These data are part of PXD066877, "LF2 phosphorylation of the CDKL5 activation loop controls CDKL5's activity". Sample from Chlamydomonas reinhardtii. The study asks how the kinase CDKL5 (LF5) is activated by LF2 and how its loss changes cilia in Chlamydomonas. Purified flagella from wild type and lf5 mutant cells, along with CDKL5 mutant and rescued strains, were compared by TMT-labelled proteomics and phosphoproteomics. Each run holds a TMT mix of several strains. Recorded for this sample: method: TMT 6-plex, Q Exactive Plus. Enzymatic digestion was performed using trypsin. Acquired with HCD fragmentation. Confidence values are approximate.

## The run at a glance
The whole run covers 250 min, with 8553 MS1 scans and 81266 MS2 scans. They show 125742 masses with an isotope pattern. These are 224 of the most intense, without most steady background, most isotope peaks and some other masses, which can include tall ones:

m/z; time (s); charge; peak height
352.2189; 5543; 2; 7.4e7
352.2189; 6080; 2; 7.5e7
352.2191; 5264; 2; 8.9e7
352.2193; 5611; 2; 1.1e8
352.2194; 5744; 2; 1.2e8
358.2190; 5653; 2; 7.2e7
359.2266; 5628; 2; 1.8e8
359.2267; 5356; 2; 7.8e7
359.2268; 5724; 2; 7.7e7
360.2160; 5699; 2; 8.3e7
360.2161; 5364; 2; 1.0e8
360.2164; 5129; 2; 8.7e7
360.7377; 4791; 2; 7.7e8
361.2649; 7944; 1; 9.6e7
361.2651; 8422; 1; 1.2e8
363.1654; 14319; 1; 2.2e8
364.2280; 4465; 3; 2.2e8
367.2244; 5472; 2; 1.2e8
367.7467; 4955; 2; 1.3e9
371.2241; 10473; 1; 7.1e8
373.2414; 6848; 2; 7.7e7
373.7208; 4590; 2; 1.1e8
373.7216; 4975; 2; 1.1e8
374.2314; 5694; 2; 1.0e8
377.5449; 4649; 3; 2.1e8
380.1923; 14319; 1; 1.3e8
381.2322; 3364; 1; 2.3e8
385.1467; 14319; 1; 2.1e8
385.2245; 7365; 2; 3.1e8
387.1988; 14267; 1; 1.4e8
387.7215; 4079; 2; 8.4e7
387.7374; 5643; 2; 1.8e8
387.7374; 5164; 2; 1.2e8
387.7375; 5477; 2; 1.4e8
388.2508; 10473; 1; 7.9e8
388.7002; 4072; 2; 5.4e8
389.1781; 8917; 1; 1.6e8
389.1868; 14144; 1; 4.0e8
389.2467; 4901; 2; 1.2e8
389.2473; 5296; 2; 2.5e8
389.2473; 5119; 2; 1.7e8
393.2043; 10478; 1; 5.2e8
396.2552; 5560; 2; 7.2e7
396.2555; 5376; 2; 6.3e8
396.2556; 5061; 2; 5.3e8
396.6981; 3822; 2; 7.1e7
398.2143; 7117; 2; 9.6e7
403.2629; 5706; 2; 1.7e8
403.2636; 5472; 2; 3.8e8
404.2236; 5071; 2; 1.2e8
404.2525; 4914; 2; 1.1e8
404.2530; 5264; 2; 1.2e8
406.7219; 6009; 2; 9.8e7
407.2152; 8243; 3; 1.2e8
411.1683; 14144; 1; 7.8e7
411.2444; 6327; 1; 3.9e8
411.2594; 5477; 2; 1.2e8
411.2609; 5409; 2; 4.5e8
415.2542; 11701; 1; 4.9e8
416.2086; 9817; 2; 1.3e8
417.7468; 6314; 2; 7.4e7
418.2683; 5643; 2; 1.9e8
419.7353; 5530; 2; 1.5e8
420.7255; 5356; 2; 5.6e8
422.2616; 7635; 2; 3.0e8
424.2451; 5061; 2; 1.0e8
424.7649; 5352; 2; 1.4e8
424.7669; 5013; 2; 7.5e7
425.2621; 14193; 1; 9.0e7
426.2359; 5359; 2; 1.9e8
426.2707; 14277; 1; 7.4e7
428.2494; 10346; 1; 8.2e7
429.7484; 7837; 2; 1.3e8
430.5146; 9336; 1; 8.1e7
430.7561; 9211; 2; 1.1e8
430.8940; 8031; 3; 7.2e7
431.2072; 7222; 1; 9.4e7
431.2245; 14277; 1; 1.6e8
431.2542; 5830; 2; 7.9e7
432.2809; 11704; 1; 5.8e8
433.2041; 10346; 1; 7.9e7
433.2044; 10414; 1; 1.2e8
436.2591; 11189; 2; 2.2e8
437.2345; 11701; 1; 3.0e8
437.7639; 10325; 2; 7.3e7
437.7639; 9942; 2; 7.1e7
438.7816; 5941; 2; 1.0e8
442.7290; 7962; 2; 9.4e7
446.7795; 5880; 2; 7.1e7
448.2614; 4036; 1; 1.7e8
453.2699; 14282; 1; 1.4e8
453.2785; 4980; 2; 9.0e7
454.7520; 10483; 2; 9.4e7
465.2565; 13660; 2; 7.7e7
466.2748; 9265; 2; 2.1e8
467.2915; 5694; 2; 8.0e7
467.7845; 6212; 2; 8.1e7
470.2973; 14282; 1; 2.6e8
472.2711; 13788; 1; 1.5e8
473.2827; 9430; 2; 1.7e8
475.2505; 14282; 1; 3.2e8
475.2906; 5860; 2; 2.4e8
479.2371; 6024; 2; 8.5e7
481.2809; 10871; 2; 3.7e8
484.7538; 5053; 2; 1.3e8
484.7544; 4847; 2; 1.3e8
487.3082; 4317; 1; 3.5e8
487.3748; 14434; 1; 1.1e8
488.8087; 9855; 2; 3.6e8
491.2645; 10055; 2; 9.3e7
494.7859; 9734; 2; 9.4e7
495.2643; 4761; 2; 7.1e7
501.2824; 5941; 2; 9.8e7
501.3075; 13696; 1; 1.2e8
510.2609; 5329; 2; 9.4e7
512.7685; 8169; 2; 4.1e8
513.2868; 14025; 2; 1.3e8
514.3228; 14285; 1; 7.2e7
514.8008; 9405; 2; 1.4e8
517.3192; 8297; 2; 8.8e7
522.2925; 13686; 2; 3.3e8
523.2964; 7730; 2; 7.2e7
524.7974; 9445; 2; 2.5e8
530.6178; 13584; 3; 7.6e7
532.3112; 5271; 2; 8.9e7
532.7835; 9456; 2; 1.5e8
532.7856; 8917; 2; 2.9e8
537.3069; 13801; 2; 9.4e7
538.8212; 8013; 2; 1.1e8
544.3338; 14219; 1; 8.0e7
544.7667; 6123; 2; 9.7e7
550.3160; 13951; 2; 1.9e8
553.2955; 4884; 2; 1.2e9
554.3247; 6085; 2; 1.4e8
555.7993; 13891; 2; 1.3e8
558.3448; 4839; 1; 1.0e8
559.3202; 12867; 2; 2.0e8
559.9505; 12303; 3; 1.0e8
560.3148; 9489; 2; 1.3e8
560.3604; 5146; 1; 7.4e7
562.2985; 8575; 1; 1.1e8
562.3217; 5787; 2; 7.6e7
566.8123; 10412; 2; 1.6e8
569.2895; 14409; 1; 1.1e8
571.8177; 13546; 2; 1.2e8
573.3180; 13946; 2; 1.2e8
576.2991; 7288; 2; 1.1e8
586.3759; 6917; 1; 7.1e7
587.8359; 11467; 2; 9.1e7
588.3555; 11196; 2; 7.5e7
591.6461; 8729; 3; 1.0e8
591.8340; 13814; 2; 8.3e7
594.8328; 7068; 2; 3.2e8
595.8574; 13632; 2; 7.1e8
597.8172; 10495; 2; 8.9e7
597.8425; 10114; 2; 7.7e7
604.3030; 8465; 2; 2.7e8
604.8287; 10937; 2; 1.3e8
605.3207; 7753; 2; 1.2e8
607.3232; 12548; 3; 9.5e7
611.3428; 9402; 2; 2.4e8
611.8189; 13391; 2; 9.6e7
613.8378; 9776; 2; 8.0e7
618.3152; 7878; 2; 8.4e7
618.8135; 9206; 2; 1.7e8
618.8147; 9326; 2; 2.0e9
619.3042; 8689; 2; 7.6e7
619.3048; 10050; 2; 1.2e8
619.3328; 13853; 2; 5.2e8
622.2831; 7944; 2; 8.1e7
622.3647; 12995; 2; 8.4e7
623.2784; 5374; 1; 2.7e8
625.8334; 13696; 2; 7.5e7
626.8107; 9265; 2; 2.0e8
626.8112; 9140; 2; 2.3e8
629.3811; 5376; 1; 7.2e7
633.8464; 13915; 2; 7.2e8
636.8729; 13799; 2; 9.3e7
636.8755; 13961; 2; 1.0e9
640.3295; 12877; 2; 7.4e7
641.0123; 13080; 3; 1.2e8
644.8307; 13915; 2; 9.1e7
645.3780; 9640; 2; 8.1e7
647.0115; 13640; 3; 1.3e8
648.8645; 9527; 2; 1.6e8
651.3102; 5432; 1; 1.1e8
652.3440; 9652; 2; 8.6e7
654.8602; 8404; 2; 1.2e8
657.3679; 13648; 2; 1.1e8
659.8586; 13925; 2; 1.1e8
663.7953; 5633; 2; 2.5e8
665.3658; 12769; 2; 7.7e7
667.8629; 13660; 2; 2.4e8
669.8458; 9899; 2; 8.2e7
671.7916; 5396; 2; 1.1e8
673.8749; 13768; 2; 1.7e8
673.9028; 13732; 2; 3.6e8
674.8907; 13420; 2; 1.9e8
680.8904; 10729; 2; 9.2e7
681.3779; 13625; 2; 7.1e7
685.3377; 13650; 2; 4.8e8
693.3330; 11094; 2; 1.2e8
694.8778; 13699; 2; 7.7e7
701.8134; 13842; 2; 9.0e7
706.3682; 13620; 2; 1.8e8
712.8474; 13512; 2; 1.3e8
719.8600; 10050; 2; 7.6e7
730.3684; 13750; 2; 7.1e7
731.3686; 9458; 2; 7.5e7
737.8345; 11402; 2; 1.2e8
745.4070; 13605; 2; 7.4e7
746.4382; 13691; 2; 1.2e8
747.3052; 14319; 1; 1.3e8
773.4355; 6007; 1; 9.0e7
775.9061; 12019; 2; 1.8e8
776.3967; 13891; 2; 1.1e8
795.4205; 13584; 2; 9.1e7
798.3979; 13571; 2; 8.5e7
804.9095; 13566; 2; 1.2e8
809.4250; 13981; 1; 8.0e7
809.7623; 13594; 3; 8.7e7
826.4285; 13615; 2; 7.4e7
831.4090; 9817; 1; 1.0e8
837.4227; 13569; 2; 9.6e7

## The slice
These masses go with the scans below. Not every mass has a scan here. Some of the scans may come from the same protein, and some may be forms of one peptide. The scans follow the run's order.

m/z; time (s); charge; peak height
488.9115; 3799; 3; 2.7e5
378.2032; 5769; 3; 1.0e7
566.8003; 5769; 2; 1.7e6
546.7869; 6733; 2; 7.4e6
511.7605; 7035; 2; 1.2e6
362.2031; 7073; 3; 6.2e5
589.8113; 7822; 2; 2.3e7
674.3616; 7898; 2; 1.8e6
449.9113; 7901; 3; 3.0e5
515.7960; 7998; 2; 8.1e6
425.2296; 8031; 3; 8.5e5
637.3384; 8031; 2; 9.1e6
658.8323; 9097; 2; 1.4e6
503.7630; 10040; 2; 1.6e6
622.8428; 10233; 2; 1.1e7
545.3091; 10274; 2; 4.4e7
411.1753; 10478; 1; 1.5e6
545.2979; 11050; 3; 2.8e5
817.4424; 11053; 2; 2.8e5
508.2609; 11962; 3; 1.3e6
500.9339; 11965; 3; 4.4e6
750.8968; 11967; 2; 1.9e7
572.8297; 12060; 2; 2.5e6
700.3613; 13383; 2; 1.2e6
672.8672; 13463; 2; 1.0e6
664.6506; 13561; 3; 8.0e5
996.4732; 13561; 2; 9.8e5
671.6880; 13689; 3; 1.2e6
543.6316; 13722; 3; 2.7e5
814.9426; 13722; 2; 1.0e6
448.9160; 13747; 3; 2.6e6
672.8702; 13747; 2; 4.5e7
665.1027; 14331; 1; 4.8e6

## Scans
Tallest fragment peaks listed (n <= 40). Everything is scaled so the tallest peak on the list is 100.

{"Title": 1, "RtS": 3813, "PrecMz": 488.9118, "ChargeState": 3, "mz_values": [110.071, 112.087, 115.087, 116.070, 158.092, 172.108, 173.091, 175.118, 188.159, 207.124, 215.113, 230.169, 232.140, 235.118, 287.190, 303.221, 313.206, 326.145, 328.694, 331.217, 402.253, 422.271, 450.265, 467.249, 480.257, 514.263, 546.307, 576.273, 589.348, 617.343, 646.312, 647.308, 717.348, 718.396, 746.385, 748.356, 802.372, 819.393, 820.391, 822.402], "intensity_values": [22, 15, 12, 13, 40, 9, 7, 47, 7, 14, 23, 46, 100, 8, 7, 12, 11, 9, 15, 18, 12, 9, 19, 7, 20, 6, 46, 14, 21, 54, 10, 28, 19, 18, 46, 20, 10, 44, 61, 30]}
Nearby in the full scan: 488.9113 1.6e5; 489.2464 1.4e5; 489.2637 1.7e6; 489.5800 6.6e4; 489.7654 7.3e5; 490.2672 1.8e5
Marked peaks: 110.071 immonium H, 112.087 immonium R-NH3, 158.092 y1-NH3, 175.118 y1, 230.169 whole tag, 450.265 b2-CH4SO, 514.263 b2, 646.312 y6, 717.348 y7
Putative IDs:
- [TMT6plex]-M[Oxidation]HPHAEEAAAR (0.50)
Source protein: TIR domain-containing protein (CHLRE_01g054550v5, A0A2K3E8A0), if the peptide is right

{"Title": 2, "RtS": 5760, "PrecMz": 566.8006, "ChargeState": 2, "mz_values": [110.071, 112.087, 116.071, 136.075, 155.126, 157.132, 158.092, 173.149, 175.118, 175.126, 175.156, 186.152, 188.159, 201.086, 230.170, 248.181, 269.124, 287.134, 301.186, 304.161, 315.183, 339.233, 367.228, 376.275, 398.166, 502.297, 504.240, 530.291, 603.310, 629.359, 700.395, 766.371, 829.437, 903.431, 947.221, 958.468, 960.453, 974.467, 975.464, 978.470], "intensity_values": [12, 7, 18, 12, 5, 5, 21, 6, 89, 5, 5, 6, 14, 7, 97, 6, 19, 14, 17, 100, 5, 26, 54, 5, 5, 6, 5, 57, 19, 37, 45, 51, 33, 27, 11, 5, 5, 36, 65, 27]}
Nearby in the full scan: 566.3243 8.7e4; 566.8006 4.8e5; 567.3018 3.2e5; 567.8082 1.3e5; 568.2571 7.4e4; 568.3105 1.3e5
Marked peaks: 110.071 immonium H, 112.087 immonium R-NH3, 136.075 immonium Y, 158.092 y1-NH3, 175.118 y1, 201.086 int(AE), 230.170 whole tag, 287.134 y2-NH3, 304.161 y2, 339.233 a1, 367.228 b1, 502.297 a2, 504.240 y4, 530.291 b2, 603.310 y5, 629.359 b3, 700.395 b4, 766.371 y6, 829.437 b5
Putative IDs:
- [TMT6plex]-HYVAEER (0.99)
Source protein: Long flagella protein LF4 (LF4, Q7X678)

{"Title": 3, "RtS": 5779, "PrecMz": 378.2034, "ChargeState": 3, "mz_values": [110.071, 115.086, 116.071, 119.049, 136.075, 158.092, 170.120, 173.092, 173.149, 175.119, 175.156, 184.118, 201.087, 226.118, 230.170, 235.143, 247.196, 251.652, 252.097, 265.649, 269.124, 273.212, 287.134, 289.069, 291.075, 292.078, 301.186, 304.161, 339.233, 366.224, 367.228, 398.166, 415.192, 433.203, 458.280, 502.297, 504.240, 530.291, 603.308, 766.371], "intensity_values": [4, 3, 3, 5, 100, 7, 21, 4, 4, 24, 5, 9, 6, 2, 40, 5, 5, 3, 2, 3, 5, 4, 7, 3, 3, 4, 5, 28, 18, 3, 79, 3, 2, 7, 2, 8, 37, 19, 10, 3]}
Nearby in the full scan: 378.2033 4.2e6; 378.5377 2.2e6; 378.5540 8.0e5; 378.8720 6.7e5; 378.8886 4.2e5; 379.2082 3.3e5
The same neutral mass as scan 2, at another charge and at about the same time. Shared peaks include that scan's b1, b2, y1, y2, y4, y5 and y6.
Marked peaks: 110.071 immonium H, 136.075 immonium Y, 158.092 y1-NH3, 173.092 int(AE-CO), 175.119 y1, 184.118 b1^2, 201.087 int(AE), 230.170 whole tag, 265.649 b2^2, 287.134 y2-NH3, 304.161 y2, 339.233 a1, 367.228 b1, 415.192 y3-H2O, 433.203 y3, 502.297 a2, 504.240 y4, 530.291 b2, 603.308 y5, 766.371 y6
Putative IDs:
- [TMT6plex]-HYVAEER (0.99)
Source protein: Long flagella protein LF4 (LF4, Q7X678)

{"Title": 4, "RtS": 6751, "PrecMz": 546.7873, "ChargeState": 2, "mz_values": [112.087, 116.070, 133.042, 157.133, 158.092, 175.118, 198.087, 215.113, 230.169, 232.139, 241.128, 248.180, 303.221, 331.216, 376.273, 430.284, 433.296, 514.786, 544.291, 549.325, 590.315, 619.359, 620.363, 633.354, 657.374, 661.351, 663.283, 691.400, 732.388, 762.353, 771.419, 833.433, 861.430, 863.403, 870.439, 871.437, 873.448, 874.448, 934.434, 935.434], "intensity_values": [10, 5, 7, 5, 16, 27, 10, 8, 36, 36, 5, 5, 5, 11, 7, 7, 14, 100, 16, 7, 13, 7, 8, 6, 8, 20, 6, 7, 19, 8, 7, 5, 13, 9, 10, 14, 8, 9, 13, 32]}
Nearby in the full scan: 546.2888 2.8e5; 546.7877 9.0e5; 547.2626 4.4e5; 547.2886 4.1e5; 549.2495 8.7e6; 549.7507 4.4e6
Marked peaks: 112.087 immonium R-NH3, 133.042 immonium C(cam), 158.092 y1-NH3, 175.118 y1, 215.113 y2-NH3, 230.169 whole tag, 232.139 y2, 303.221 a1, 331.216 b1, 430.284 b2, 590.315 b3, 633.354 a4, 661.351 b4, 663.283 y6, 732.388 b5, 762.353 y7, 833.433 a6, 861.430 b6
Putative IDs:
- [TMT6plex]-TVC[Carbamidomethyl]AAEGR (0.99)
Source protein: Pyruvate kinase (CHLRE_05g234700v5, A0A2K3DST4)

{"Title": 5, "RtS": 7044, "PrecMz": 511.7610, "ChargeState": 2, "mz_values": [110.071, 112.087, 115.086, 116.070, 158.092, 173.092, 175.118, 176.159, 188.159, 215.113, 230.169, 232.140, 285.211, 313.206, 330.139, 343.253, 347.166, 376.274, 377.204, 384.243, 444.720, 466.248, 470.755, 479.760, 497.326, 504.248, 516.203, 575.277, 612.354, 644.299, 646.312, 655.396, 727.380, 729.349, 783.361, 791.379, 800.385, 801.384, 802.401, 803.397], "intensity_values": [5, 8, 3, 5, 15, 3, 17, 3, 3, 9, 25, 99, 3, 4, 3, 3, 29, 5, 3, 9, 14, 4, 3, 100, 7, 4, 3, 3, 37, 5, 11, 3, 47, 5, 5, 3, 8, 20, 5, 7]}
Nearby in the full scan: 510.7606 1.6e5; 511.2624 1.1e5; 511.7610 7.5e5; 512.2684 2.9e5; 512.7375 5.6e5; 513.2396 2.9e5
Marked peaks: 112.087 immonium R-NH3, 158.092 y1-NH3, 175.118 y1, 215.113 y2-NH3, 230.169 whole tag, 232.140 y2, 330.139 y3-NH3, 347.166 y3, 377.204 b1, 384.243 b2-CH4SO, 479.760 parent-CH4SO^2, 497.326 b3-CH4SO, 575.277 y5, 612.354 b4-CH4SO, 646.312 y6, 727.380 b5-CH4SO, 791.379 b5
Putative IDs:
- [TMT6plex]-M[Oxidation]ALDDGR (0.99)
Source protein: UDP-glucuronate decarboxylase (CHLRE_03g169400v5, A8IEW6)

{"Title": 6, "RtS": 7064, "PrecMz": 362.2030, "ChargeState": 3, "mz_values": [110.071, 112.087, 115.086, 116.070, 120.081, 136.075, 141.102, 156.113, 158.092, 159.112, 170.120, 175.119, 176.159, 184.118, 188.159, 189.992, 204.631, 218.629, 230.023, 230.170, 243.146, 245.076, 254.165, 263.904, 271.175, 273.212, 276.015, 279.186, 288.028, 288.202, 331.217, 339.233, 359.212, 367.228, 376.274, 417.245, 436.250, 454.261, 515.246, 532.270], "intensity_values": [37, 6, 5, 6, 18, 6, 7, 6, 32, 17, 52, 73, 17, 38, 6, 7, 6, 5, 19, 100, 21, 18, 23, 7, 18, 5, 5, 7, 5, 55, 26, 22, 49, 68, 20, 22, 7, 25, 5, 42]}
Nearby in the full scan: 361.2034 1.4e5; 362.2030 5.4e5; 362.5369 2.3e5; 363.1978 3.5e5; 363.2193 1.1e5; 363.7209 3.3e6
Marked peaks: 110.071 immonium H, 112.087 immonium R-NH3, 158.092 y1-NH3, 175.119 y1, 184.118 b1^2, 218.629 b2-H2O^2, 230.170 whole tag, 245.076 int(DE), 271.175 y2-NH3, 288.202 y2, 339.233 a1, 367.228 b1, 417.245 y3, 436.250 b2-H2O, 454.261 b2, 515.246 y4-NH3, 532.270 y4
Putative IDs:
- [TMT6plex]-HSVDELR (0.95)
Source protein: DUF1421 domain-containing protein (CHLRE_13g590650v5, A0A2K3D123)

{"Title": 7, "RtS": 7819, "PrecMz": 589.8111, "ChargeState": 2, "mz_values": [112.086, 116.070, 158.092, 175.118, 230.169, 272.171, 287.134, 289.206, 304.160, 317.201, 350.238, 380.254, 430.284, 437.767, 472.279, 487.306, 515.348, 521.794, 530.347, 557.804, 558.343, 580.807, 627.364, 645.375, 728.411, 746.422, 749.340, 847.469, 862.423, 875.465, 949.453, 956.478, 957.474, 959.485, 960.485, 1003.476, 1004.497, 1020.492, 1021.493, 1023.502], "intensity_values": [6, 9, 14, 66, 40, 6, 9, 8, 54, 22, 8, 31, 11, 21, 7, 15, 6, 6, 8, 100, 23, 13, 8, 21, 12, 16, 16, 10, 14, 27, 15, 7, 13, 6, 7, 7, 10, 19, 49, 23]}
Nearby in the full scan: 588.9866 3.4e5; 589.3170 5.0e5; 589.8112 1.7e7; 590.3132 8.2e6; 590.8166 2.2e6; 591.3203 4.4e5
Marked peaks: 112.086 immonium R-NH3, 158.092 y1-NH3, 175.118 y1, 230.169 whole tag, 287.134 y2-NH3, 289.206 a1, 304.160 y2, 317.201 b1, 430.284 b2, 487.306 b3, 530.347 a4, 558.343 b4, 580.807 parent-H2O^2, 627.364 b5-H2O, 645.375 b5, 728.411 b6-H2O, 746.422 b6, 749.340 y7, 847.469 a7, 862.423 y8, 875.465 b7, 1004.497 b8
Putative IDs:
- [TMT6plex]-SLGASTEER (0.90)
Source protein: TIR domain-containing protein (CHLRE_01g054550v5, A0A2K3E8A0)

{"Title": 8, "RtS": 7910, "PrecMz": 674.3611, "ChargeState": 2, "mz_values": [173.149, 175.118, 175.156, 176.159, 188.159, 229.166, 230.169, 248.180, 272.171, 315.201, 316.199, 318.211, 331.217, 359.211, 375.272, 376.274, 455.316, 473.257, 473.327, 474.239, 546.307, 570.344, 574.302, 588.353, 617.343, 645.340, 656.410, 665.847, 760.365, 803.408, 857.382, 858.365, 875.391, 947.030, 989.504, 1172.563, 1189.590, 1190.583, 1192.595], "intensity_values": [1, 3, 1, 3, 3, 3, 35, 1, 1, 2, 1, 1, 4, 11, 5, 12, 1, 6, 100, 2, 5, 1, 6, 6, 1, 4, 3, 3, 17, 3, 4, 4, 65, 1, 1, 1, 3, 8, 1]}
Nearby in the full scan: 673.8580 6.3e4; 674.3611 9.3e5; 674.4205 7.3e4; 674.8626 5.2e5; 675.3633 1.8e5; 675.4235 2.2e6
Marked peaks: 230.169 whole tag, 331.217 a1, 359.211 b1, 376.274 y1, 455.316 y2-H2O, 473.257 b2, 473.327 y2, 546.307 a3, 570.344 y3-H2O, 574.302 b3, 588.353 y3, 617.343 a4, 645.340 b4, 665.847 parent-NH3^2, 760.365 b5, 857.382 b6-H2O, 858.365 b6-NH3, 875.391 b6, 989.504 y7
Putative IDs:
- [TMT6plex]-ENTADDPK[TMT6plex] (0.99)
Source protein: UDP-glucuronate decarboxylase (CHLRE_03g169400v5, A8IEW6)

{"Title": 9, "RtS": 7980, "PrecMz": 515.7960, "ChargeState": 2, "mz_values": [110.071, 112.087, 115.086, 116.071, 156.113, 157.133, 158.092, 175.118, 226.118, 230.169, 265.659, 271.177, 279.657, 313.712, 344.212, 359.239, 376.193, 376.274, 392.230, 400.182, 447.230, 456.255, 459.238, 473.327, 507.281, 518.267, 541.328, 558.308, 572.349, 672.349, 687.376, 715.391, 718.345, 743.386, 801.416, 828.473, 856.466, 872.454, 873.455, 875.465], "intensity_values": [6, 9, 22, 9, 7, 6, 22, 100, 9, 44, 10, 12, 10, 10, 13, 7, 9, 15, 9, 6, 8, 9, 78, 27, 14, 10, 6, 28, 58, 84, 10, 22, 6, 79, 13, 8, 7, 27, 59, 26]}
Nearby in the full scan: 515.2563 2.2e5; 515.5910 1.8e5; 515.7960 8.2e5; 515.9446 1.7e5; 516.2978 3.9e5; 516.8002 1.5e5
Marked peaks: 112.087 immonium R-NH3, 158.092 y1-NH3, 175.118 y1, 230.169 whole tag, 271.177 y2-NH3, 344.212 b1, 359.239 y3, 400.182 int(DVNA), 456.255 y4-NH3, 459.238 b2, 507.281 parent-NH3^2, 558.308 b3, 572.349 y5, 672.349 b4, 687.376 y6, 715.391 a5, 743.386 b5, 828.473 a6, 856.466 b6
Putative IDs:
- [TMT6plex]-NDVNAIR (0.99)
Source protein: Pyruvate kinase (CHLRE_05g234700v5, A0A2K3DST4)

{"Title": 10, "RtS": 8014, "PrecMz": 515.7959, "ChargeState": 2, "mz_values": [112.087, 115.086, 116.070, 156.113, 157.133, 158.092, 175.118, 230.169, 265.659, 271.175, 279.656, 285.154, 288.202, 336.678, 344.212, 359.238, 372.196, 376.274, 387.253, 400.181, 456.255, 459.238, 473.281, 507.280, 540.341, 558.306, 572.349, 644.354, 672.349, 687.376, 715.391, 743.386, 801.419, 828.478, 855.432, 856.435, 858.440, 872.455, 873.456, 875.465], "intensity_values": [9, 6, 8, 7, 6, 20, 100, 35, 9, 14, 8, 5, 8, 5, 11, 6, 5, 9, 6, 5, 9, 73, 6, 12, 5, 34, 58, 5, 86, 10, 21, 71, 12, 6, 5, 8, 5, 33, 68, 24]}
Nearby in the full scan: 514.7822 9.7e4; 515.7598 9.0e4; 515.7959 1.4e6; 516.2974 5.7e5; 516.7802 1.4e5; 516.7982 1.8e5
The same precursor as scan 9. The peaks in common include that scan's b2, b3, b4, b5, y1, y3, y5 and y6.
Marked peaks: 112.087 immonium R-NH3, 158.092 y1-NH3, 175.118 y1, 230.169 whole tag, 271.175 y2-NH3, 285.154 int(VNA), 288.202 y2, 344.212 b1, 359.238 y3, 400.181 int(DVNA), 456.255 y4-NH3, 459.238 b2, 473.281 y4, 507.280 parent-NH3^2, 558.306 b3, 572.349 y5, 644.354 a4, 672.349 b4, 687.376 y6, 715.391 a5, 743.386 b5
Putative IDs:
- [TMT6plex]-NDVNAIR (0.99)
Source protein: Pyruvate kinase (CHLRE_05g234700v5, A0A2K3DST4)

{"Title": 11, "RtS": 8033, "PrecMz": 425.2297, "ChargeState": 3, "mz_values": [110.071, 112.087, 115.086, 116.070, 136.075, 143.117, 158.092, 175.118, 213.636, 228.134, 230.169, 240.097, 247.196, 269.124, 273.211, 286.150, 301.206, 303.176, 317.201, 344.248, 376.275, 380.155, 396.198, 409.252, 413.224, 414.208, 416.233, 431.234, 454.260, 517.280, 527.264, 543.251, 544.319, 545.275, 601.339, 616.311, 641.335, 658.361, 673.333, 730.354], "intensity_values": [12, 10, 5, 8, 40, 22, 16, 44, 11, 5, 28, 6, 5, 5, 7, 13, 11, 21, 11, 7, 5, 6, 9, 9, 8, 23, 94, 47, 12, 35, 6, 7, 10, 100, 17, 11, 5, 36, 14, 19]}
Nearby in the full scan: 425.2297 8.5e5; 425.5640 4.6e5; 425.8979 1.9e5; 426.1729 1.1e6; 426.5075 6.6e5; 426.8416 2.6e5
Marked peaks: 112.087 immonium R-NH3, 158.092 y1-NH3, 175.118 y1, 228.134 int(GGL), 230.169 whole tag, 273.211 a1, 286.150 y2-NH3, 301.206 b1, 303.176 y2, 413.224 y3-H2O, 414.208 y3-NH3, 416.233 b2, 431.234 y3, 517.280 a3, 527.264 b3-H2O, 544.319 y4, 545.275 b3, 601.339 y5, 616.311 b4, 641.335 y6-NH3, 658.361 y6, 673.333 b5, 730.354 b6
Putative IDs:
- [TMT6plex]-ADEAGGLQQR (0.99)
Source protein: TIR domain-containing protein (CHLRE_01g054550v5, A0A2K3E8A0)

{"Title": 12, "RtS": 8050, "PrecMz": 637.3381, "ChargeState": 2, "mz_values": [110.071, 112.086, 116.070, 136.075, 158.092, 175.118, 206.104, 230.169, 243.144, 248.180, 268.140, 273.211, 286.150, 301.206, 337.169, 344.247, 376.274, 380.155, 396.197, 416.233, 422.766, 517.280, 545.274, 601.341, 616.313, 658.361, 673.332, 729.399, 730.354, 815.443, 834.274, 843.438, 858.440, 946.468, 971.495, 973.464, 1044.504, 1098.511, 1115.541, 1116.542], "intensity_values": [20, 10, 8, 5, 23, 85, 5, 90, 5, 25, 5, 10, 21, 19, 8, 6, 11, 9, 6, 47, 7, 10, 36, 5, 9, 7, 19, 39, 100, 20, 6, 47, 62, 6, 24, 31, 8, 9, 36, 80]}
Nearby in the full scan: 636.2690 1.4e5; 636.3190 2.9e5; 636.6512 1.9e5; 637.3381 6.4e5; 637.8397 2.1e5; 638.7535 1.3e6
Same neutral mass as scan 11, at another charge and at about the same time. Recurring here: scan 11's b2, b3, b4, b5, b6, y1, y5 and y6.
Marked peaks: 112.086 immonium R-NH3, 158.092 y1-NH3, 175.118 y1, 230.169 whole tag, 273.211 a1, 286.150 y2-NH3, 301.206 b1, 416.233 b2, 517.280 a3, 545.274 b3, 601.341 y5, 616.313 b4, 658.361 y6, 673.332 b5, 729.399 y7, 730.354 b6, 815.443 a7, 843.438 b7, 858.440 y8, 971.495 b8, 973.464 y9
Putative IDs:
- [TMT6plex]-ADEAGGLQQR (0.99)
Source protein: TIR domain-containing protein (CHLRE_01g054550v5, A0A2K3E8A0)

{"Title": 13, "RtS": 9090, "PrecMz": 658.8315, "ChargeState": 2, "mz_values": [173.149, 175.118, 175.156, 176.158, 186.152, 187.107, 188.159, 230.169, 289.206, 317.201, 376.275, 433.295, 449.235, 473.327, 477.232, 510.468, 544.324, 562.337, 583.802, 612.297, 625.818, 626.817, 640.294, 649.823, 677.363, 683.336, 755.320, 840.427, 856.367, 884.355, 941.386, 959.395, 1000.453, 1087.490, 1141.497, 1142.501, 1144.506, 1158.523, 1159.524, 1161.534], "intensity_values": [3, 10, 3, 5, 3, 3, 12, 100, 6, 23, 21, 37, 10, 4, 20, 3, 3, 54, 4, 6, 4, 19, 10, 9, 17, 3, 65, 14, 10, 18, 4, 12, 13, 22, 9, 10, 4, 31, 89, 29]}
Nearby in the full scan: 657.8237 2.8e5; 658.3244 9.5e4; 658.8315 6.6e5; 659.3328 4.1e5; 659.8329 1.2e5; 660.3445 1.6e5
Marked peaks: 230.169 whole tag, 289.206 a1, 317.201 b1, 376.275 y1, 433.295 y2, 449.235 a2, 477.232 b2, 544.324 y3-H2O, 562.337 y3, 612.297 a3, 640.294 b3, 649.823 parent-H2O^2, 677.363 y4, 755.320 b4, 840.427 y5, 856.367 a5, 884.355 b5, 941.386 b6, 1000.453 y6
Putative IDs:
- [TMT6plex]-SC[Carbamidomethyl]YDEGK[TMT6plex] (0.99)
Source protein: UDP-glucuronate decarboxylase (CHLRE_03g169400v5, A8IEW6)

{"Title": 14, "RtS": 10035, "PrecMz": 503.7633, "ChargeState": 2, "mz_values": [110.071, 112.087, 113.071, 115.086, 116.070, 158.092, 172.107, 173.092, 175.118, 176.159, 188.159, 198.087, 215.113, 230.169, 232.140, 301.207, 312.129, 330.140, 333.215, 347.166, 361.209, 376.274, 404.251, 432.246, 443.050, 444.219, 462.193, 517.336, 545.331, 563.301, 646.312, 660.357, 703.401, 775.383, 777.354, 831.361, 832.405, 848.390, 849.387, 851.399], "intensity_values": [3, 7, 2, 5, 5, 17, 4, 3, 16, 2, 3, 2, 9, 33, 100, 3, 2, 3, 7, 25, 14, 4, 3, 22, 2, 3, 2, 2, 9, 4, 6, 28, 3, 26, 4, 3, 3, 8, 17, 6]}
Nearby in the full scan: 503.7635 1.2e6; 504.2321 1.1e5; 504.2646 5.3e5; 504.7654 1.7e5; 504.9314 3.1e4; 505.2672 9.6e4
Against scan 5, this peptide measures about 16.00 Da lighter. The peaks in common include scan 5's y1, y2, y3 and y6. Moved by the same mass: scan 5's b1 to 361.209, b5 to 775.383.
Marked peaks: 112.087 immonium R-NH3, 158.092 y1-NH3, 175.118 y1, 215.113 y2-NH3, 230.169 whole tag, 232.140 y2, 330.140 y3-NH3, 333.215 a1, 347.166 y3, 361.209 b1, 404.251 a2, 432.246 b2, 462.193 y4, 517.336 a3, 545.331 b3, 646.312 y6, 660.357 b4, 775.383 b5, 832.405 b6
Putative IDs:
- [TMT6plex]-MALDDGR (0.99)
Source protein: UDP-glucuronate decarboxylase (CHLRE_03g169400v5, A8IEW6)

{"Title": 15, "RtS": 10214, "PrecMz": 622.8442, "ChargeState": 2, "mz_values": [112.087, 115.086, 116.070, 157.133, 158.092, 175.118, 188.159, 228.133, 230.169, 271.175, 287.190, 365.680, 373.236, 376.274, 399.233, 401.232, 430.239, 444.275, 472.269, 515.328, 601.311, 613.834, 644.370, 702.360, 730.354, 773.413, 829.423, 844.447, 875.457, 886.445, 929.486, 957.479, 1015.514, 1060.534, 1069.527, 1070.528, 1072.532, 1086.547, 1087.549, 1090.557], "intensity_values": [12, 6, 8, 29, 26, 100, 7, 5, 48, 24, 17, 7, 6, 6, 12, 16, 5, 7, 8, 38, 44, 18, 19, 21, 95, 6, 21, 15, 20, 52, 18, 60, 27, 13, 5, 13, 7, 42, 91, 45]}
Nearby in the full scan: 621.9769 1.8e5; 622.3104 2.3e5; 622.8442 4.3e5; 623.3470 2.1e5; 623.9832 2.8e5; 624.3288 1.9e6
Marked peaks: 112.087 immonium R-NH3, 158.092 y1-NH3, 175.118 y1, 228.133 int(VGA), 230.169 whole tag, 271.175 y2-NH3, 287.190 b1, 373.236 a2, 399.233 y4-NH3, 401.232 b2, 444.275 a3, 472.269 b3, 515.328 y5, 601.311 b4, 613.834 parent-H2O^2, 644.370 y6, 702.360 a5, 730.354 b5, 773.413 y7, 829.423 b6, 844.447 y8, 886.445 b7, 929.486 a8, 957.479 b8
Putative IDs:
- [TMT6plex]-GNAEEVGALR (0.99)
Source protein: EF-hand domain-containing protein (CHLRE_16g678350v5, A0A2K3CV82)

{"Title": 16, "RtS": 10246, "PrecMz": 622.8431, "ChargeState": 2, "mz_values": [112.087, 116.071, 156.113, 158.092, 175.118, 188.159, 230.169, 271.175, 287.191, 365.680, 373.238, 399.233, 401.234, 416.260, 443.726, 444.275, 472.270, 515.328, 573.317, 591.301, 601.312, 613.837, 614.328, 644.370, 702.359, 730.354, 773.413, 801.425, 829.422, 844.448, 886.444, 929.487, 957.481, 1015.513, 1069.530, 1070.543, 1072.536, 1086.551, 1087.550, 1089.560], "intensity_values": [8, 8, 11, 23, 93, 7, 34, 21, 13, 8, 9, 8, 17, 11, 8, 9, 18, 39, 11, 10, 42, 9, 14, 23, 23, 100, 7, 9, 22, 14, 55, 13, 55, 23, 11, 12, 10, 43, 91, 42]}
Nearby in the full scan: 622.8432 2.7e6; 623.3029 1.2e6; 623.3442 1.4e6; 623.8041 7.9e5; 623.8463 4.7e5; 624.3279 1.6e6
The same precursor as scan 15. Shared peaks include that scan's b6, b7, b8, y1, y5, y6, y7 and y8.
Marked peaks: 112.087 immonium R-NH3, 158.092 y1-NH3, 175.118 y1, 230.169 whole tag, 271.175 y2-NH3, 287.191 b1, 373.238 a2, 399.233 y4-NH3, 401.234 b2, 416.260 y4, 444.275 a3, 472.270 b3, 515.328 y5, 573.317 a4, 601.312 b4, 613.837 parent-H2O^2, 614.328 parent-NH3^2, 644.370 y6, 702.359 a5, 730.354 b5, 773.413 y7, 801.425 a6, 829.422 b6, 844.448 y8, 886.444 b7, 929.487 a8, 957.481 b8
Putative IDs:
- [TMT6plex]-GNAEEVGALR (0.99)
Source protein: EF-hand domain-containing protein (CHLRE_16g678350v5, A0A2K3CV82)

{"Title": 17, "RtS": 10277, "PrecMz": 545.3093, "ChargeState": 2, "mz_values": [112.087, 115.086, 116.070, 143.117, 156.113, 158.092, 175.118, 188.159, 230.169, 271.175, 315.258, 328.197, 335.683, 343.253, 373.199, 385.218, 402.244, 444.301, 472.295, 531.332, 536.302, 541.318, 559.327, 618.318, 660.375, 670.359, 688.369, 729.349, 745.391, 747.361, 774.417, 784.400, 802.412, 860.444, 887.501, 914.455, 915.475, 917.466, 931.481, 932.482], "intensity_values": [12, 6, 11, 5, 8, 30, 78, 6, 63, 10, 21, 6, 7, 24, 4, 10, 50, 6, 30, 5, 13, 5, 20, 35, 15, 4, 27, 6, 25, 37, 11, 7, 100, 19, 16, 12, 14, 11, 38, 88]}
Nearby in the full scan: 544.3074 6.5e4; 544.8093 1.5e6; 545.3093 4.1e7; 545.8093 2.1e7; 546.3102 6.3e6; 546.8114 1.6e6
Marked peaks: 112.087 immonium R-NH3, 158.092 y1-NH3, 175.118 y1, 230.169 whole tag, 271.175 y2-NH3, 315.258 a1, 328.197 y3-NH3, 343.253 b1, 385.218 y4-NH3, 402.244 y4, 444.301 a2, 472.295 b2, 531.332 a3, 536.302 parent-H2O^2, 541.318 b3-H2O, 559.327 b3, 618.318 y6, 660.375 a4, 670.359 b4-H2O, 688.369 b4, 729.349 y7-H2O, 745.391 b5, 747.361 y7, 774.417 a6, 784.400 b6-H2O, 802.412 b6
Putative IDs:
- [TMT6plex]-IESEGGLR (0.99)
Source protein: Pyruvate kinase (CHLRE_05g234700v5, A0A2K3DST4)

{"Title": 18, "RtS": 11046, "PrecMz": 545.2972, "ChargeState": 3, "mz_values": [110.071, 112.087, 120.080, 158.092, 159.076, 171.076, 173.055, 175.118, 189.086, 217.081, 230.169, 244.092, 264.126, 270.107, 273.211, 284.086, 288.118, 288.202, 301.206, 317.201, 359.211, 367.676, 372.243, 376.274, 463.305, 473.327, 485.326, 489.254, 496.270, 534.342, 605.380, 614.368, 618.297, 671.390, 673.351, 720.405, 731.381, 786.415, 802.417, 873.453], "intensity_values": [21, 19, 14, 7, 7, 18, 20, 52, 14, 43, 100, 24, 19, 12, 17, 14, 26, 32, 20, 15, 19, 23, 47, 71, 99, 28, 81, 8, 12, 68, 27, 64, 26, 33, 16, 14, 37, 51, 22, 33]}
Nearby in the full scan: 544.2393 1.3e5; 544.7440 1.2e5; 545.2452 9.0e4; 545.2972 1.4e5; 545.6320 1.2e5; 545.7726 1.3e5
Marked peaks: 159.076 int(AS), 173.055 int(GD), 230.169 whole tag, 244.092 int(DQ), 273.211 a1, 301.206 b1, 372.243 b2, 376.274 y1, 463.305 y2, 485.326 b3, 534.342 y3, 605.380 y4, 614.368 b4, 671.390 b5, 720.405 y5, 786.415 b6
Putative IDs:
- [TMT6plex]-AALEGDQDAASK[TMT6plex] (0.99)
Source protein: Uncharacterized protein (CHLRE_02g110050v5, A0A2K3E2Y2)

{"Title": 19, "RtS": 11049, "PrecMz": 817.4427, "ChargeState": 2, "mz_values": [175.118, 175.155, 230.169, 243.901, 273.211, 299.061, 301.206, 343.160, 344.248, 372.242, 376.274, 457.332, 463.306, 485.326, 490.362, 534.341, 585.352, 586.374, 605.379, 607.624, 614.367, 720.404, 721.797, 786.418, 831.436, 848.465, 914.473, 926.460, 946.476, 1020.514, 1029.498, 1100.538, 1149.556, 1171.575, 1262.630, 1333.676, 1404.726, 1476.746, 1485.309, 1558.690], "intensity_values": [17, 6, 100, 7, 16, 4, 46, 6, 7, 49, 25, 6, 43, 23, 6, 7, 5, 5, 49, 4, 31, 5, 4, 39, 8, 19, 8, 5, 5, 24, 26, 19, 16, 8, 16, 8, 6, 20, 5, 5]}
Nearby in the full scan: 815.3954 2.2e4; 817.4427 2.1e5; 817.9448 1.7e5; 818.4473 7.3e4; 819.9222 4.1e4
Same neutral mass as scan 18, in a different charge state and at about the same time. Recurring here: that scan's b3, b4, b6, y1, y2, y3, y4 and y5.
Marked peaks: 230.169 whole tag, 273.211 a1, 301.206 b1, 344.248 a2, 372.242 b2, 376.274 y1, 457.332 a3, 463.306 y2, 485.326 b3, 534.341 y3, 586.374 a4, 605.379 y4, 614.367 b4, 720.404 y5, 786.418 b6, 831.436 y6-NH3, 848.465 y6, 914.473 b7, 1020.514 y8, 1029.498 b8, 1100.538 b9, 1149.556 y9, 1171.575 b10, 1262.630 y10, 1333.676 y11
Putative IDs:
- [TMT6plex]-AALEGDQDAASK[TMT6plex] (0.99)
Source protein: Uncharacterized protein (CHLRE_02g110050v5, A0A2K3E2Y2)

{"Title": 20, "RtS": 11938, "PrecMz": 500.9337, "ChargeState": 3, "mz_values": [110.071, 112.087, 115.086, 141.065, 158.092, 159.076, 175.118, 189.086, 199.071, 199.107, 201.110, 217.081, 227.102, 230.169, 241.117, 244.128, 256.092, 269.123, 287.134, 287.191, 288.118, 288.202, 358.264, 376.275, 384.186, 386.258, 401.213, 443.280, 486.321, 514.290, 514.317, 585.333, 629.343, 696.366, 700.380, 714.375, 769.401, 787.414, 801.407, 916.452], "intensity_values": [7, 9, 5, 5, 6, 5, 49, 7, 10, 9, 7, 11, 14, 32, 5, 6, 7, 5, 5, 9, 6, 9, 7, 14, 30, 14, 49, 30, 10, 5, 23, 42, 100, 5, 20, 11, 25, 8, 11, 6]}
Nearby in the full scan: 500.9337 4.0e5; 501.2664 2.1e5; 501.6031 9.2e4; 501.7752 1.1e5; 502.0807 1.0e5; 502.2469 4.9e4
Marked peaks: 112.087 immonium R-NH3, 141.065 int(AS-H2O), 158.092 y1-NH3, 159.076 int(AS), 175.118 y1, 189.086 int(SE-CO), 199.071 int(SE-H2O), 199.107 int(PE-CO), 201.110 y3^2, 217.081 int(SE), 227.102 int(PE), 230.169 whole tag, 287.134 y2-NH3, 287.191 b1, 288.118 int(ASE), 358.264 a2, 384.186 y3-NH3, 386.258 b2, 401.213 y3, 443.280 b3, 486.321 a4, 514.317 b4, 585.333 y5, 629.343 b5, 696.366 y6-H2O, 700.380 b6, 714.375 y6, 769.401 b7-H2O, 787.414 b7, 801.407 y7, 916.452 b8
Putative IDs:
- [TMT6plex]-GVGADASEALPER (0.99)
Source protein: Pyruvate kinase (CHLRE_05g234700v5, A0A2K3DST4)

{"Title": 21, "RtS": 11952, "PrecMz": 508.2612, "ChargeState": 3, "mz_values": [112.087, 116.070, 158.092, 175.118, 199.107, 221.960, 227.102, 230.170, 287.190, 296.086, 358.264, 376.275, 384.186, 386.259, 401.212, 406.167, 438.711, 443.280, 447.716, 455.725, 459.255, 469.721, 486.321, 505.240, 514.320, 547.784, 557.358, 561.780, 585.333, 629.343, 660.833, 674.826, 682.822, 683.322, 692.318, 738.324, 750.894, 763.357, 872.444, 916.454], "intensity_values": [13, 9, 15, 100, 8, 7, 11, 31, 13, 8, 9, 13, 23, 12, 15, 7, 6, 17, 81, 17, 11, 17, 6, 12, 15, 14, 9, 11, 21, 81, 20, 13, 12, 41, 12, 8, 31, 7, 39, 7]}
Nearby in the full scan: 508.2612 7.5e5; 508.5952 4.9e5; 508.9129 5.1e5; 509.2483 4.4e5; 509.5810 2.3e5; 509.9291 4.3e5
Compared with scan 20, the neutral mass is about 21.98 Da heavier. The peaks in common include that scan's b1, b2, b3, b4, y1, y3 and y5.
Marked peaks: 112.087 immonium R-NH3, 158.092 y1-NH3, 175.118 y1, 230.170 whole tag, 287.190 b1, 296.086 int(D[Cation:Na]AS), 358.264 a2, 384.186 y3-NH3, 386.259 b2, 401.212 y3, 443.280 b3, 486.321 a4, 514.320 b4, 585.333 y5, 872.444 y8
Putative IDs:
- [TMT6plex]-GVGADASEALPER with a sodium ion in place of a proton (+21.982 Da) (unlocalised) (0.90)
Source protein: Pyruvate kinase (CHLRE_05g234700v5, A0A2K3DST4)

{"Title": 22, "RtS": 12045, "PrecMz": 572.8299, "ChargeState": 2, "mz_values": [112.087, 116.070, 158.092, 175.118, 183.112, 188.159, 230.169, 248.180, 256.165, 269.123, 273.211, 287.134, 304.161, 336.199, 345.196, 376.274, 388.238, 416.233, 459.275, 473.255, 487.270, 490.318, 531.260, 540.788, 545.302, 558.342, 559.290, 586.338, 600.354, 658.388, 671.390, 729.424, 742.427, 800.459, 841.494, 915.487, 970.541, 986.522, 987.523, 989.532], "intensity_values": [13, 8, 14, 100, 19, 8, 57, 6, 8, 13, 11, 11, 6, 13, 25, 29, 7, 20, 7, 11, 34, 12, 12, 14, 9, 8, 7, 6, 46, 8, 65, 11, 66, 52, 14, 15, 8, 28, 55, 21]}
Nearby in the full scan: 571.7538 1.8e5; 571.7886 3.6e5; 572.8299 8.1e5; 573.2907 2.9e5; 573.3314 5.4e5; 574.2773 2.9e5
Marked peaks: 112.087 immonium R-NH3, 158.092 y1-NH3, 175.118 y1, 230.169 whole tag, 256.165 int(AAL), 287.134 y2-NH3, 304.161 y2, 345.196 b1, 388.238 a2, 416.233 b2, 459.275 a3, 487.270 b3, 545.302 y5, 600.354 b4, 658.388 y6, 671.390 b5, 729.424 y7, 742.427 b6, 800.459 y8, 841.494 b7, 970.541 b8
Putative IDs:
- [TMT6plex]-DAALAAVER (0.99)
Source protein: Dihydroxyacetone kinase (CHLRE_13g607450v5, A0A2K3D1K8)

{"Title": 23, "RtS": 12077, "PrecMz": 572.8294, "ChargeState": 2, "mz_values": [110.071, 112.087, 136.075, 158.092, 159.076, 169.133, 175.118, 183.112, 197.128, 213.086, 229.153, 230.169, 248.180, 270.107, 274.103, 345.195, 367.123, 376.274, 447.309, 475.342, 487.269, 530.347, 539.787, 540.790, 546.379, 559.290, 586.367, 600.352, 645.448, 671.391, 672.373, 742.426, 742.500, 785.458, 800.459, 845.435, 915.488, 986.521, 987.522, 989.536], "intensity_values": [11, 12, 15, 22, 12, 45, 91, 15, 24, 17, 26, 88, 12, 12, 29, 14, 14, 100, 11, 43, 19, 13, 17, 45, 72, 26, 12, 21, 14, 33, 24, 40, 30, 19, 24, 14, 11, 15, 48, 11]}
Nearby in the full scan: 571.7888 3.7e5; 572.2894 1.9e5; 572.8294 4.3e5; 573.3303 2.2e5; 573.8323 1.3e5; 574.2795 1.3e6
The same precursor as scan 22. The peaks in common include that scan's b1, b3, b4, b5, b6, y1 and y8.
Marked peaks: 112.087 immonium R-NH3, 158.092 y1-NH3, 175.118 y1, 230.169 whole tag, 345.195 b1, 487.269 b3, 600.352 b4, 671.391 b5, 742.426 b6, 800.459 y8
Putative IDs:
- [TMT6plex]-DAALAAVER (0.99)
Source protein: Dihydroxyacetone kinase (CHLRE_13g607450v5, A0A2K3D1K8)

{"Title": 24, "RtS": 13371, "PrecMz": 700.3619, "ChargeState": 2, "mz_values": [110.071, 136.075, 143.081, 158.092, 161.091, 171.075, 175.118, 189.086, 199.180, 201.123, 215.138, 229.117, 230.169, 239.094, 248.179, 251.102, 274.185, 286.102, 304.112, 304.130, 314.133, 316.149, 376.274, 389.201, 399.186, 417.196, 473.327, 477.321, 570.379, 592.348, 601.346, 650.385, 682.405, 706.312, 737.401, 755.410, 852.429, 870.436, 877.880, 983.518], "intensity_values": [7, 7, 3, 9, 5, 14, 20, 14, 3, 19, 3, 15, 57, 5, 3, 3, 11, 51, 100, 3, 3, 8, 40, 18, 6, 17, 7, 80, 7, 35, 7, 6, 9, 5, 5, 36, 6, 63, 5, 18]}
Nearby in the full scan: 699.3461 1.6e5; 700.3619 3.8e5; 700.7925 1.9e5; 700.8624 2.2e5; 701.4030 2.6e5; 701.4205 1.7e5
Marked peaks: 136.075 immonium Y, 161.091 a2, 171.075 b2-H2O, 189.086 b2, 201.123 int(DL-CO), 229.117 int(DL), 230.169 whole tag, 286.102 b3-H2O, 304.112 b3, 316.149 int(SDL), 376.274 y1, 389.201 a4, 399.186 b4-H2O, 417.196 b4, 477.321 y2, 592.348 y3, 737.401 y4-H2O, 755.410 y4, 852.429 y5-H2O, 870.436 y5, 983.518 y6
Putative IDs:
- TSDLIDYDTK[TMT6plex] (0.99)
Source protein: Pyruvate kinase (CHLRE_05g234700v5, A0A2K3DST4)

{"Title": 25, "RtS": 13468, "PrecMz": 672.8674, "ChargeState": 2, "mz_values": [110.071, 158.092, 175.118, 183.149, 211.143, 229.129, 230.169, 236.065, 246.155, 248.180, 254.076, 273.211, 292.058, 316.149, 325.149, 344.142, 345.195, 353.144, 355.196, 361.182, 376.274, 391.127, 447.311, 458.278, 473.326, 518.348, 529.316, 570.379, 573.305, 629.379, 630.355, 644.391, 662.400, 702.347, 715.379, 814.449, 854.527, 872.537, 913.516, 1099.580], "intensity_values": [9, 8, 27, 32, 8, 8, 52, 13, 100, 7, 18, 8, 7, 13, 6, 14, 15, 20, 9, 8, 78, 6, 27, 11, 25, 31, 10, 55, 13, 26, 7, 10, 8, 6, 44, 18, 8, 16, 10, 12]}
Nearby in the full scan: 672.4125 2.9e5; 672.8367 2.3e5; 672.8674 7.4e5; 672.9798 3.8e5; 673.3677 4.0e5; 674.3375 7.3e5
Marked peaks: 158.092 y1-NH3, 175.118 y1, 229.129 y2-NH3, 230.169 whole tag, 246.155 y2, 345.195 b1, 361.182 y3, 458.278 b2, 529.316 b3, 630.355 y6, 715.379 b5, 814.449 b6, 913.516 b7, 1099.580 b9
Putative IDs:
- [TMT6plex]-DLAADVVADAR (0.99)
Source protein: Pyruvate kinase (CHLRE_05g234700v5, A0A2K3DST4)

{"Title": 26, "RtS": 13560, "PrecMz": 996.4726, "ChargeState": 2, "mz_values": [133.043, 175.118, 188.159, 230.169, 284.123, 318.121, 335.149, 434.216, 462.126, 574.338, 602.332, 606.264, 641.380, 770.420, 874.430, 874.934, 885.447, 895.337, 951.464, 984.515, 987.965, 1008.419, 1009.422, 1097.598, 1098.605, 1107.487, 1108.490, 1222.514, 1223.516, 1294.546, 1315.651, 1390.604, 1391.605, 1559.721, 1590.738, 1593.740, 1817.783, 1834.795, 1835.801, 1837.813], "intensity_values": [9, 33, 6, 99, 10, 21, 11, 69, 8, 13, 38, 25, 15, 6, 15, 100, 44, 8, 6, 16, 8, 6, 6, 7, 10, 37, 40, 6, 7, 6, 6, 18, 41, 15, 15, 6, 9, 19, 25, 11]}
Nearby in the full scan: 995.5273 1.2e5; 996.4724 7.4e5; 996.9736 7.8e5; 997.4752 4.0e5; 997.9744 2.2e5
Marked peaks: 133.043 immonium C(cam), 175.118 y1, 230.169 whole tag, 284.123 int(PAD), 318.121 y2-NH3, 335.149 y2, 434.216 y3, 462.126 int(C[Carbamidomethyl]EGD), 574.338 a3, 602.332 b3, 606.264 y5, 641.380 int(DK[TMT6plex]PA), 770.420 b5, 874.430 y13^2, 885.447 b6, 895.337 y7, 984.515 b7, 1008.419 y8, 1009.422 y8 13C, 1097.598 b8, 1107.487 y9, 1108.490 y9 13C, 1222.514 y10, 1223.516 y10 13C, 1390.604 y12
Putative IDs:
- [Acetyl]-SDK[TMT6plex]PADVIC[Carbamidomethyl]EGDVC[Carbamidomethyl]R (0.99)
Source protein: Thioredoxin domain-containing protein (CHLRE_02g094100v5, A8I9L1)

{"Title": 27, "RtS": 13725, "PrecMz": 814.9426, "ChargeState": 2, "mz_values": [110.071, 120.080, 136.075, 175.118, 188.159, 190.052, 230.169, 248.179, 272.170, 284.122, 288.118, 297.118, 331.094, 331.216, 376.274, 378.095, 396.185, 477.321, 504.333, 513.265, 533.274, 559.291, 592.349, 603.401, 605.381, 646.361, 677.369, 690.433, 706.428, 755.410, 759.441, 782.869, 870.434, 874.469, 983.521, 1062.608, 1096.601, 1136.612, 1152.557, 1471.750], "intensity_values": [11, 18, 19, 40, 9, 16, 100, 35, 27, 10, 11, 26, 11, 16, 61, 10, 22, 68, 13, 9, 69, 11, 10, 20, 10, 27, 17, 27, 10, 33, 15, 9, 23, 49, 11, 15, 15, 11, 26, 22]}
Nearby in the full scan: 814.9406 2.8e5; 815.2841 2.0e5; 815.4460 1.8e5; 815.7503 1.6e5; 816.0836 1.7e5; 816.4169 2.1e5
Compared with scan 24, the neutral mass is about 229.16 Da heavier. Shared peaks include that scan's y1, y2, y3, y4, y5 and y6. Shifted by that mass: that scan's b3 to 533.274, b4 to 646.361.
Marked peaks: 136.075 immonium Y, 230.169 whole tag, 331.216 b1, 376.274 y1, 477.321 y2, 533.274 b3, 592.349 y3, 646.361 b4, 755.410 y4, 759.441 b5, 870.434 y5, 874.469 b6, 983.521 y6, 1096.601 y7, 1152.557 b8
Putative IDs:
- [TMT6plex]-TSDLIDYDTK[TMT6plex] (0.99)
Source protein: Pyruvate kinase (CHLRE_05g234700v5, A0A2K3DST4)

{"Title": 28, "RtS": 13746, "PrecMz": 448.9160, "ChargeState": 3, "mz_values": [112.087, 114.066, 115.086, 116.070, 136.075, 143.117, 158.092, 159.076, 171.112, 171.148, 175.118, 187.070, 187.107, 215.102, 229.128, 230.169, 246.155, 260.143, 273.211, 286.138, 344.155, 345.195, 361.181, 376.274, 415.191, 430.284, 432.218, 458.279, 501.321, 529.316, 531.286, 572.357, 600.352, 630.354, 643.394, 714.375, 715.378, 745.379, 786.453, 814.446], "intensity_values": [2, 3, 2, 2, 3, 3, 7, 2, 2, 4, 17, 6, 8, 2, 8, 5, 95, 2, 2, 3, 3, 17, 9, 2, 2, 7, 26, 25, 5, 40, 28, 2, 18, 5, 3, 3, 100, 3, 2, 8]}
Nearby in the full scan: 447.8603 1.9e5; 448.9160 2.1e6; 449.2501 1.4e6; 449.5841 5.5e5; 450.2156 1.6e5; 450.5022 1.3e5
The same neutral mass as scan 25, at another charge, but 5 min later. The peaks in common include scan 25's b2, b3, b5, b6, y1, y2, y3 and y6.
Marked peaks: 112.087 immonium R-NH3, 143.117 int(VA-CO), 158.092 y1-NH3, 159.076 int(AD-CO), 171.112 int(VA), 175.118 y1, 187.070 int(AD), 187.107 int(DV-CO), 215.102 int(DV), 229.128 y2-NH3, 230.169 whole tag, 246.155 y2, 286.138 int(ADV), 344.155 y3-NH3, 345.195 b1, 361.181 y3, 415.191 y4-NH3, 430.284 a2, 432.218 y4, 458.279 b2, 501.321 a3, 529.316 b3, 531.286 y5, 572.357 a4, 600.352 b4, 630.354 y6, 715.378 b5, 745.379 y7, 786.453 a6, 814.446 b6
Putative IDs:
- [TMT6plex]-DLAADVVADAR (0.99)
Source protein: Pyruvate kinase (CHLRE_05g234700v5, A0A2K3DST4)

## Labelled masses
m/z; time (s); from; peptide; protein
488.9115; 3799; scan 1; [TMT6plex]-M[Oxidation]HPHAEEAAAR (only a guess); TIR domain-containing protein (A0A2K3E8A0), if the peptide is right
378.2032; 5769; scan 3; [TMT6plex]-HYVAEER; LF4
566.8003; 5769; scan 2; [TMT6plex]-HYVAEER; LF4
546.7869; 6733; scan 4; [TMT6plex]-TVC[Carbamidomethyl]AAEGR; Pyruvate kinase (A0A2K3DST4)
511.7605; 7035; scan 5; [TMT6plex]-M[Oxidation]ALDDGR; UDP-glucuronate decarboxylase (A8IEW6)
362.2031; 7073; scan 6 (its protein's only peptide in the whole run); [TMT6plex]-HSVDELR; DUF1421 domain-containing protein (A0A2K3D123) (rests on one peptide)
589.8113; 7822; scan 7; [TMT6plex]-SLGASTEER; TIR domain-containing protein (A0A2K3E8A0)
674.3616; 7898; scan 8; [TMT6plex]-ENTADDPK[TMT6plex]; UDP-glucuronate decarboxylase (A8IEW6)
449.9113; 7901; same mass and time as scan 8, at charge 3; [TMT6plex]-ENTADDPK[TMT6plex]; UDP-glucuronate decarboxylase (A8IEW6)
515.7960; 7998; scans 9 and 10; [TMT6plex]-NDVNAIR; Pyruvate kinase (A0A2K3DST4)
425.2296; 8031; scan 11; [TMT6plex]-ADEAGGLQQR; TIR domain-containing protein (A0A2K3E8A0)
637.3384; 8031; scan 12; [TMT6plex]-ADEAGGLQQR; TIR domain-containing protein (A0A2K3E8A0)
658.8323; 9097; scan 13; [TMT6plex]-SC[Carbamidomethyl]YDEGK[TMT6plex]; UDP-glucuronate decarboxylase (A8IEW6)
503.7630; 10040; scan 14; [TMT6plex]-MALDDGR; UDP-glucuronate decarboxylase (A8IEW6)
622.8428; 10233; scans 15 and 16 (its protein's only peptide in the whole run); [TMT6plex]-GNAEEVGALR; EF-hand domain-containing protein (A0A2K3CV82) (rests on one peptide)
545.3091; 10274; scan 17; [TMT6plex]-IESEGGLR; Pyruvate kinase (A0A2K3DST4)
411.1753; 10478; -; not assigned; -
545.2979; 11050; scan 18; [TMT6plex]-AALEGDQDAASK[TMT6plex]; Uncharacterized protein (A0A2K3E2Y2)
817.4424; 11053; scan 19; [TMT6plex]-AALEGDQDAASK[TMT6plex]; Uncharacterized protein (A0A2K3E2Y2)
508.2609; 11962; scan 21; [TMT6plex]-GVGADASEALPER, carrying a sodium ion in place of a proton (+21.982 Da) at an undetermined site; Pyruvate kinase (A0A2K3DST4)
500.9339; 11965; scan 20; [TMT6plex]-GVGADASEALPER; Pyruvate kinase (A0A2K3DST4)
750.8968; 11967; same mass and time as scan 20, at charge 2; [TMT6plex]-GVGADASEALPER; Pyruvate kinase (A0A2K3DST4)
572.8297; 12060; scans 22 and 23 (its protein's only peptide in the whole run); [TMT6plex]-DAALAAVER; Dihydroxyacetone kinase (A0A2K3D1K8) (rests on one peptide)
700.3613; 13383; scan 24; TSDLIDYDTK[TMT6plex]; Pyruvate kinase (A0A2K3DST4)
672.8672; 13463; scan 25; [TMT6plex]-DLAADVVADAR; Pyruvate kinase (A0A2K3DST4)
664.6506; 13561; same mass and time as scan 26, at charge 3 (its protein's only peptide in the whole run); [Acetyl]-SDK[TMT6plex]PADVIC[Carbamidomethyl]EGDVC[Carbamidomethyl]R; Thioredoxin domain-containing protein (A8I9L1) (rests on one peptide)
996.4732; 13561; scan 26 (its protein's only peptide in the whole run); [Acetyl]-SDK[TMT6plex]PADVIC[Carbamidomethyl]EGDVC[Carbamidomethyl]R; Thioredoxin domain-containing protein (A8I9L1) (rests on one peptide)
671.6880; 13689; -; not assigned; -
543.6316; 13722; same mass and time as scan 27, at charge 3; [TMT6plex]-TSDLIDYDTK[TMT6plex]; Pyruvate kinase (A0A2K3DST4)
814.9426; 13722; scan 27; [TMT6plex]-TSDLIDYDTK[TMT6plex]; Pyruvate kinase (A0A2K3DST4)
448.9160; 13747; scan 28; [TMT6plex]-DLAADVVADAR; Pyruvate kinase (A0A2K3DST4)
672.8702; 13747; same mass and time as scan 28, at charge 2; [TMT6plex]-DLAADVVADAR; Pyruvate kinase (A0A2K3DST4)
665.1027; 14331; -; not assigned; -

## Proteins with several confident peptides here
- Scans 4, 9, 10, 17, 20, 21, 24, 25, 27 and 28: 6 peptides of Pyruvate kinase (CHLRE_05g234700v5, A0A2K3DST4). These scans cover residues 1743-1755, 1860-1867, 1882-1891, 2022-2028, 2045-2052 and 2262-2272 of its 2306 residues.
- Scans 5, 8, 13 and 14: 3 peptides of UDP-glucuronate decarboxylase (CHLRE_03g169400v5, A8IEW6). These scans cover residues 159-165, 196-202 and 282-289 of its 328 residues.
- Scans 7, 11 and 12: 2 peptides of TIR domain-containing protein (CHLRE_01g054550v5, A0A2K3E8A0). These scans cover residues 179-188 and 554-562 of its 950 residues. Scan 1 may belong here too.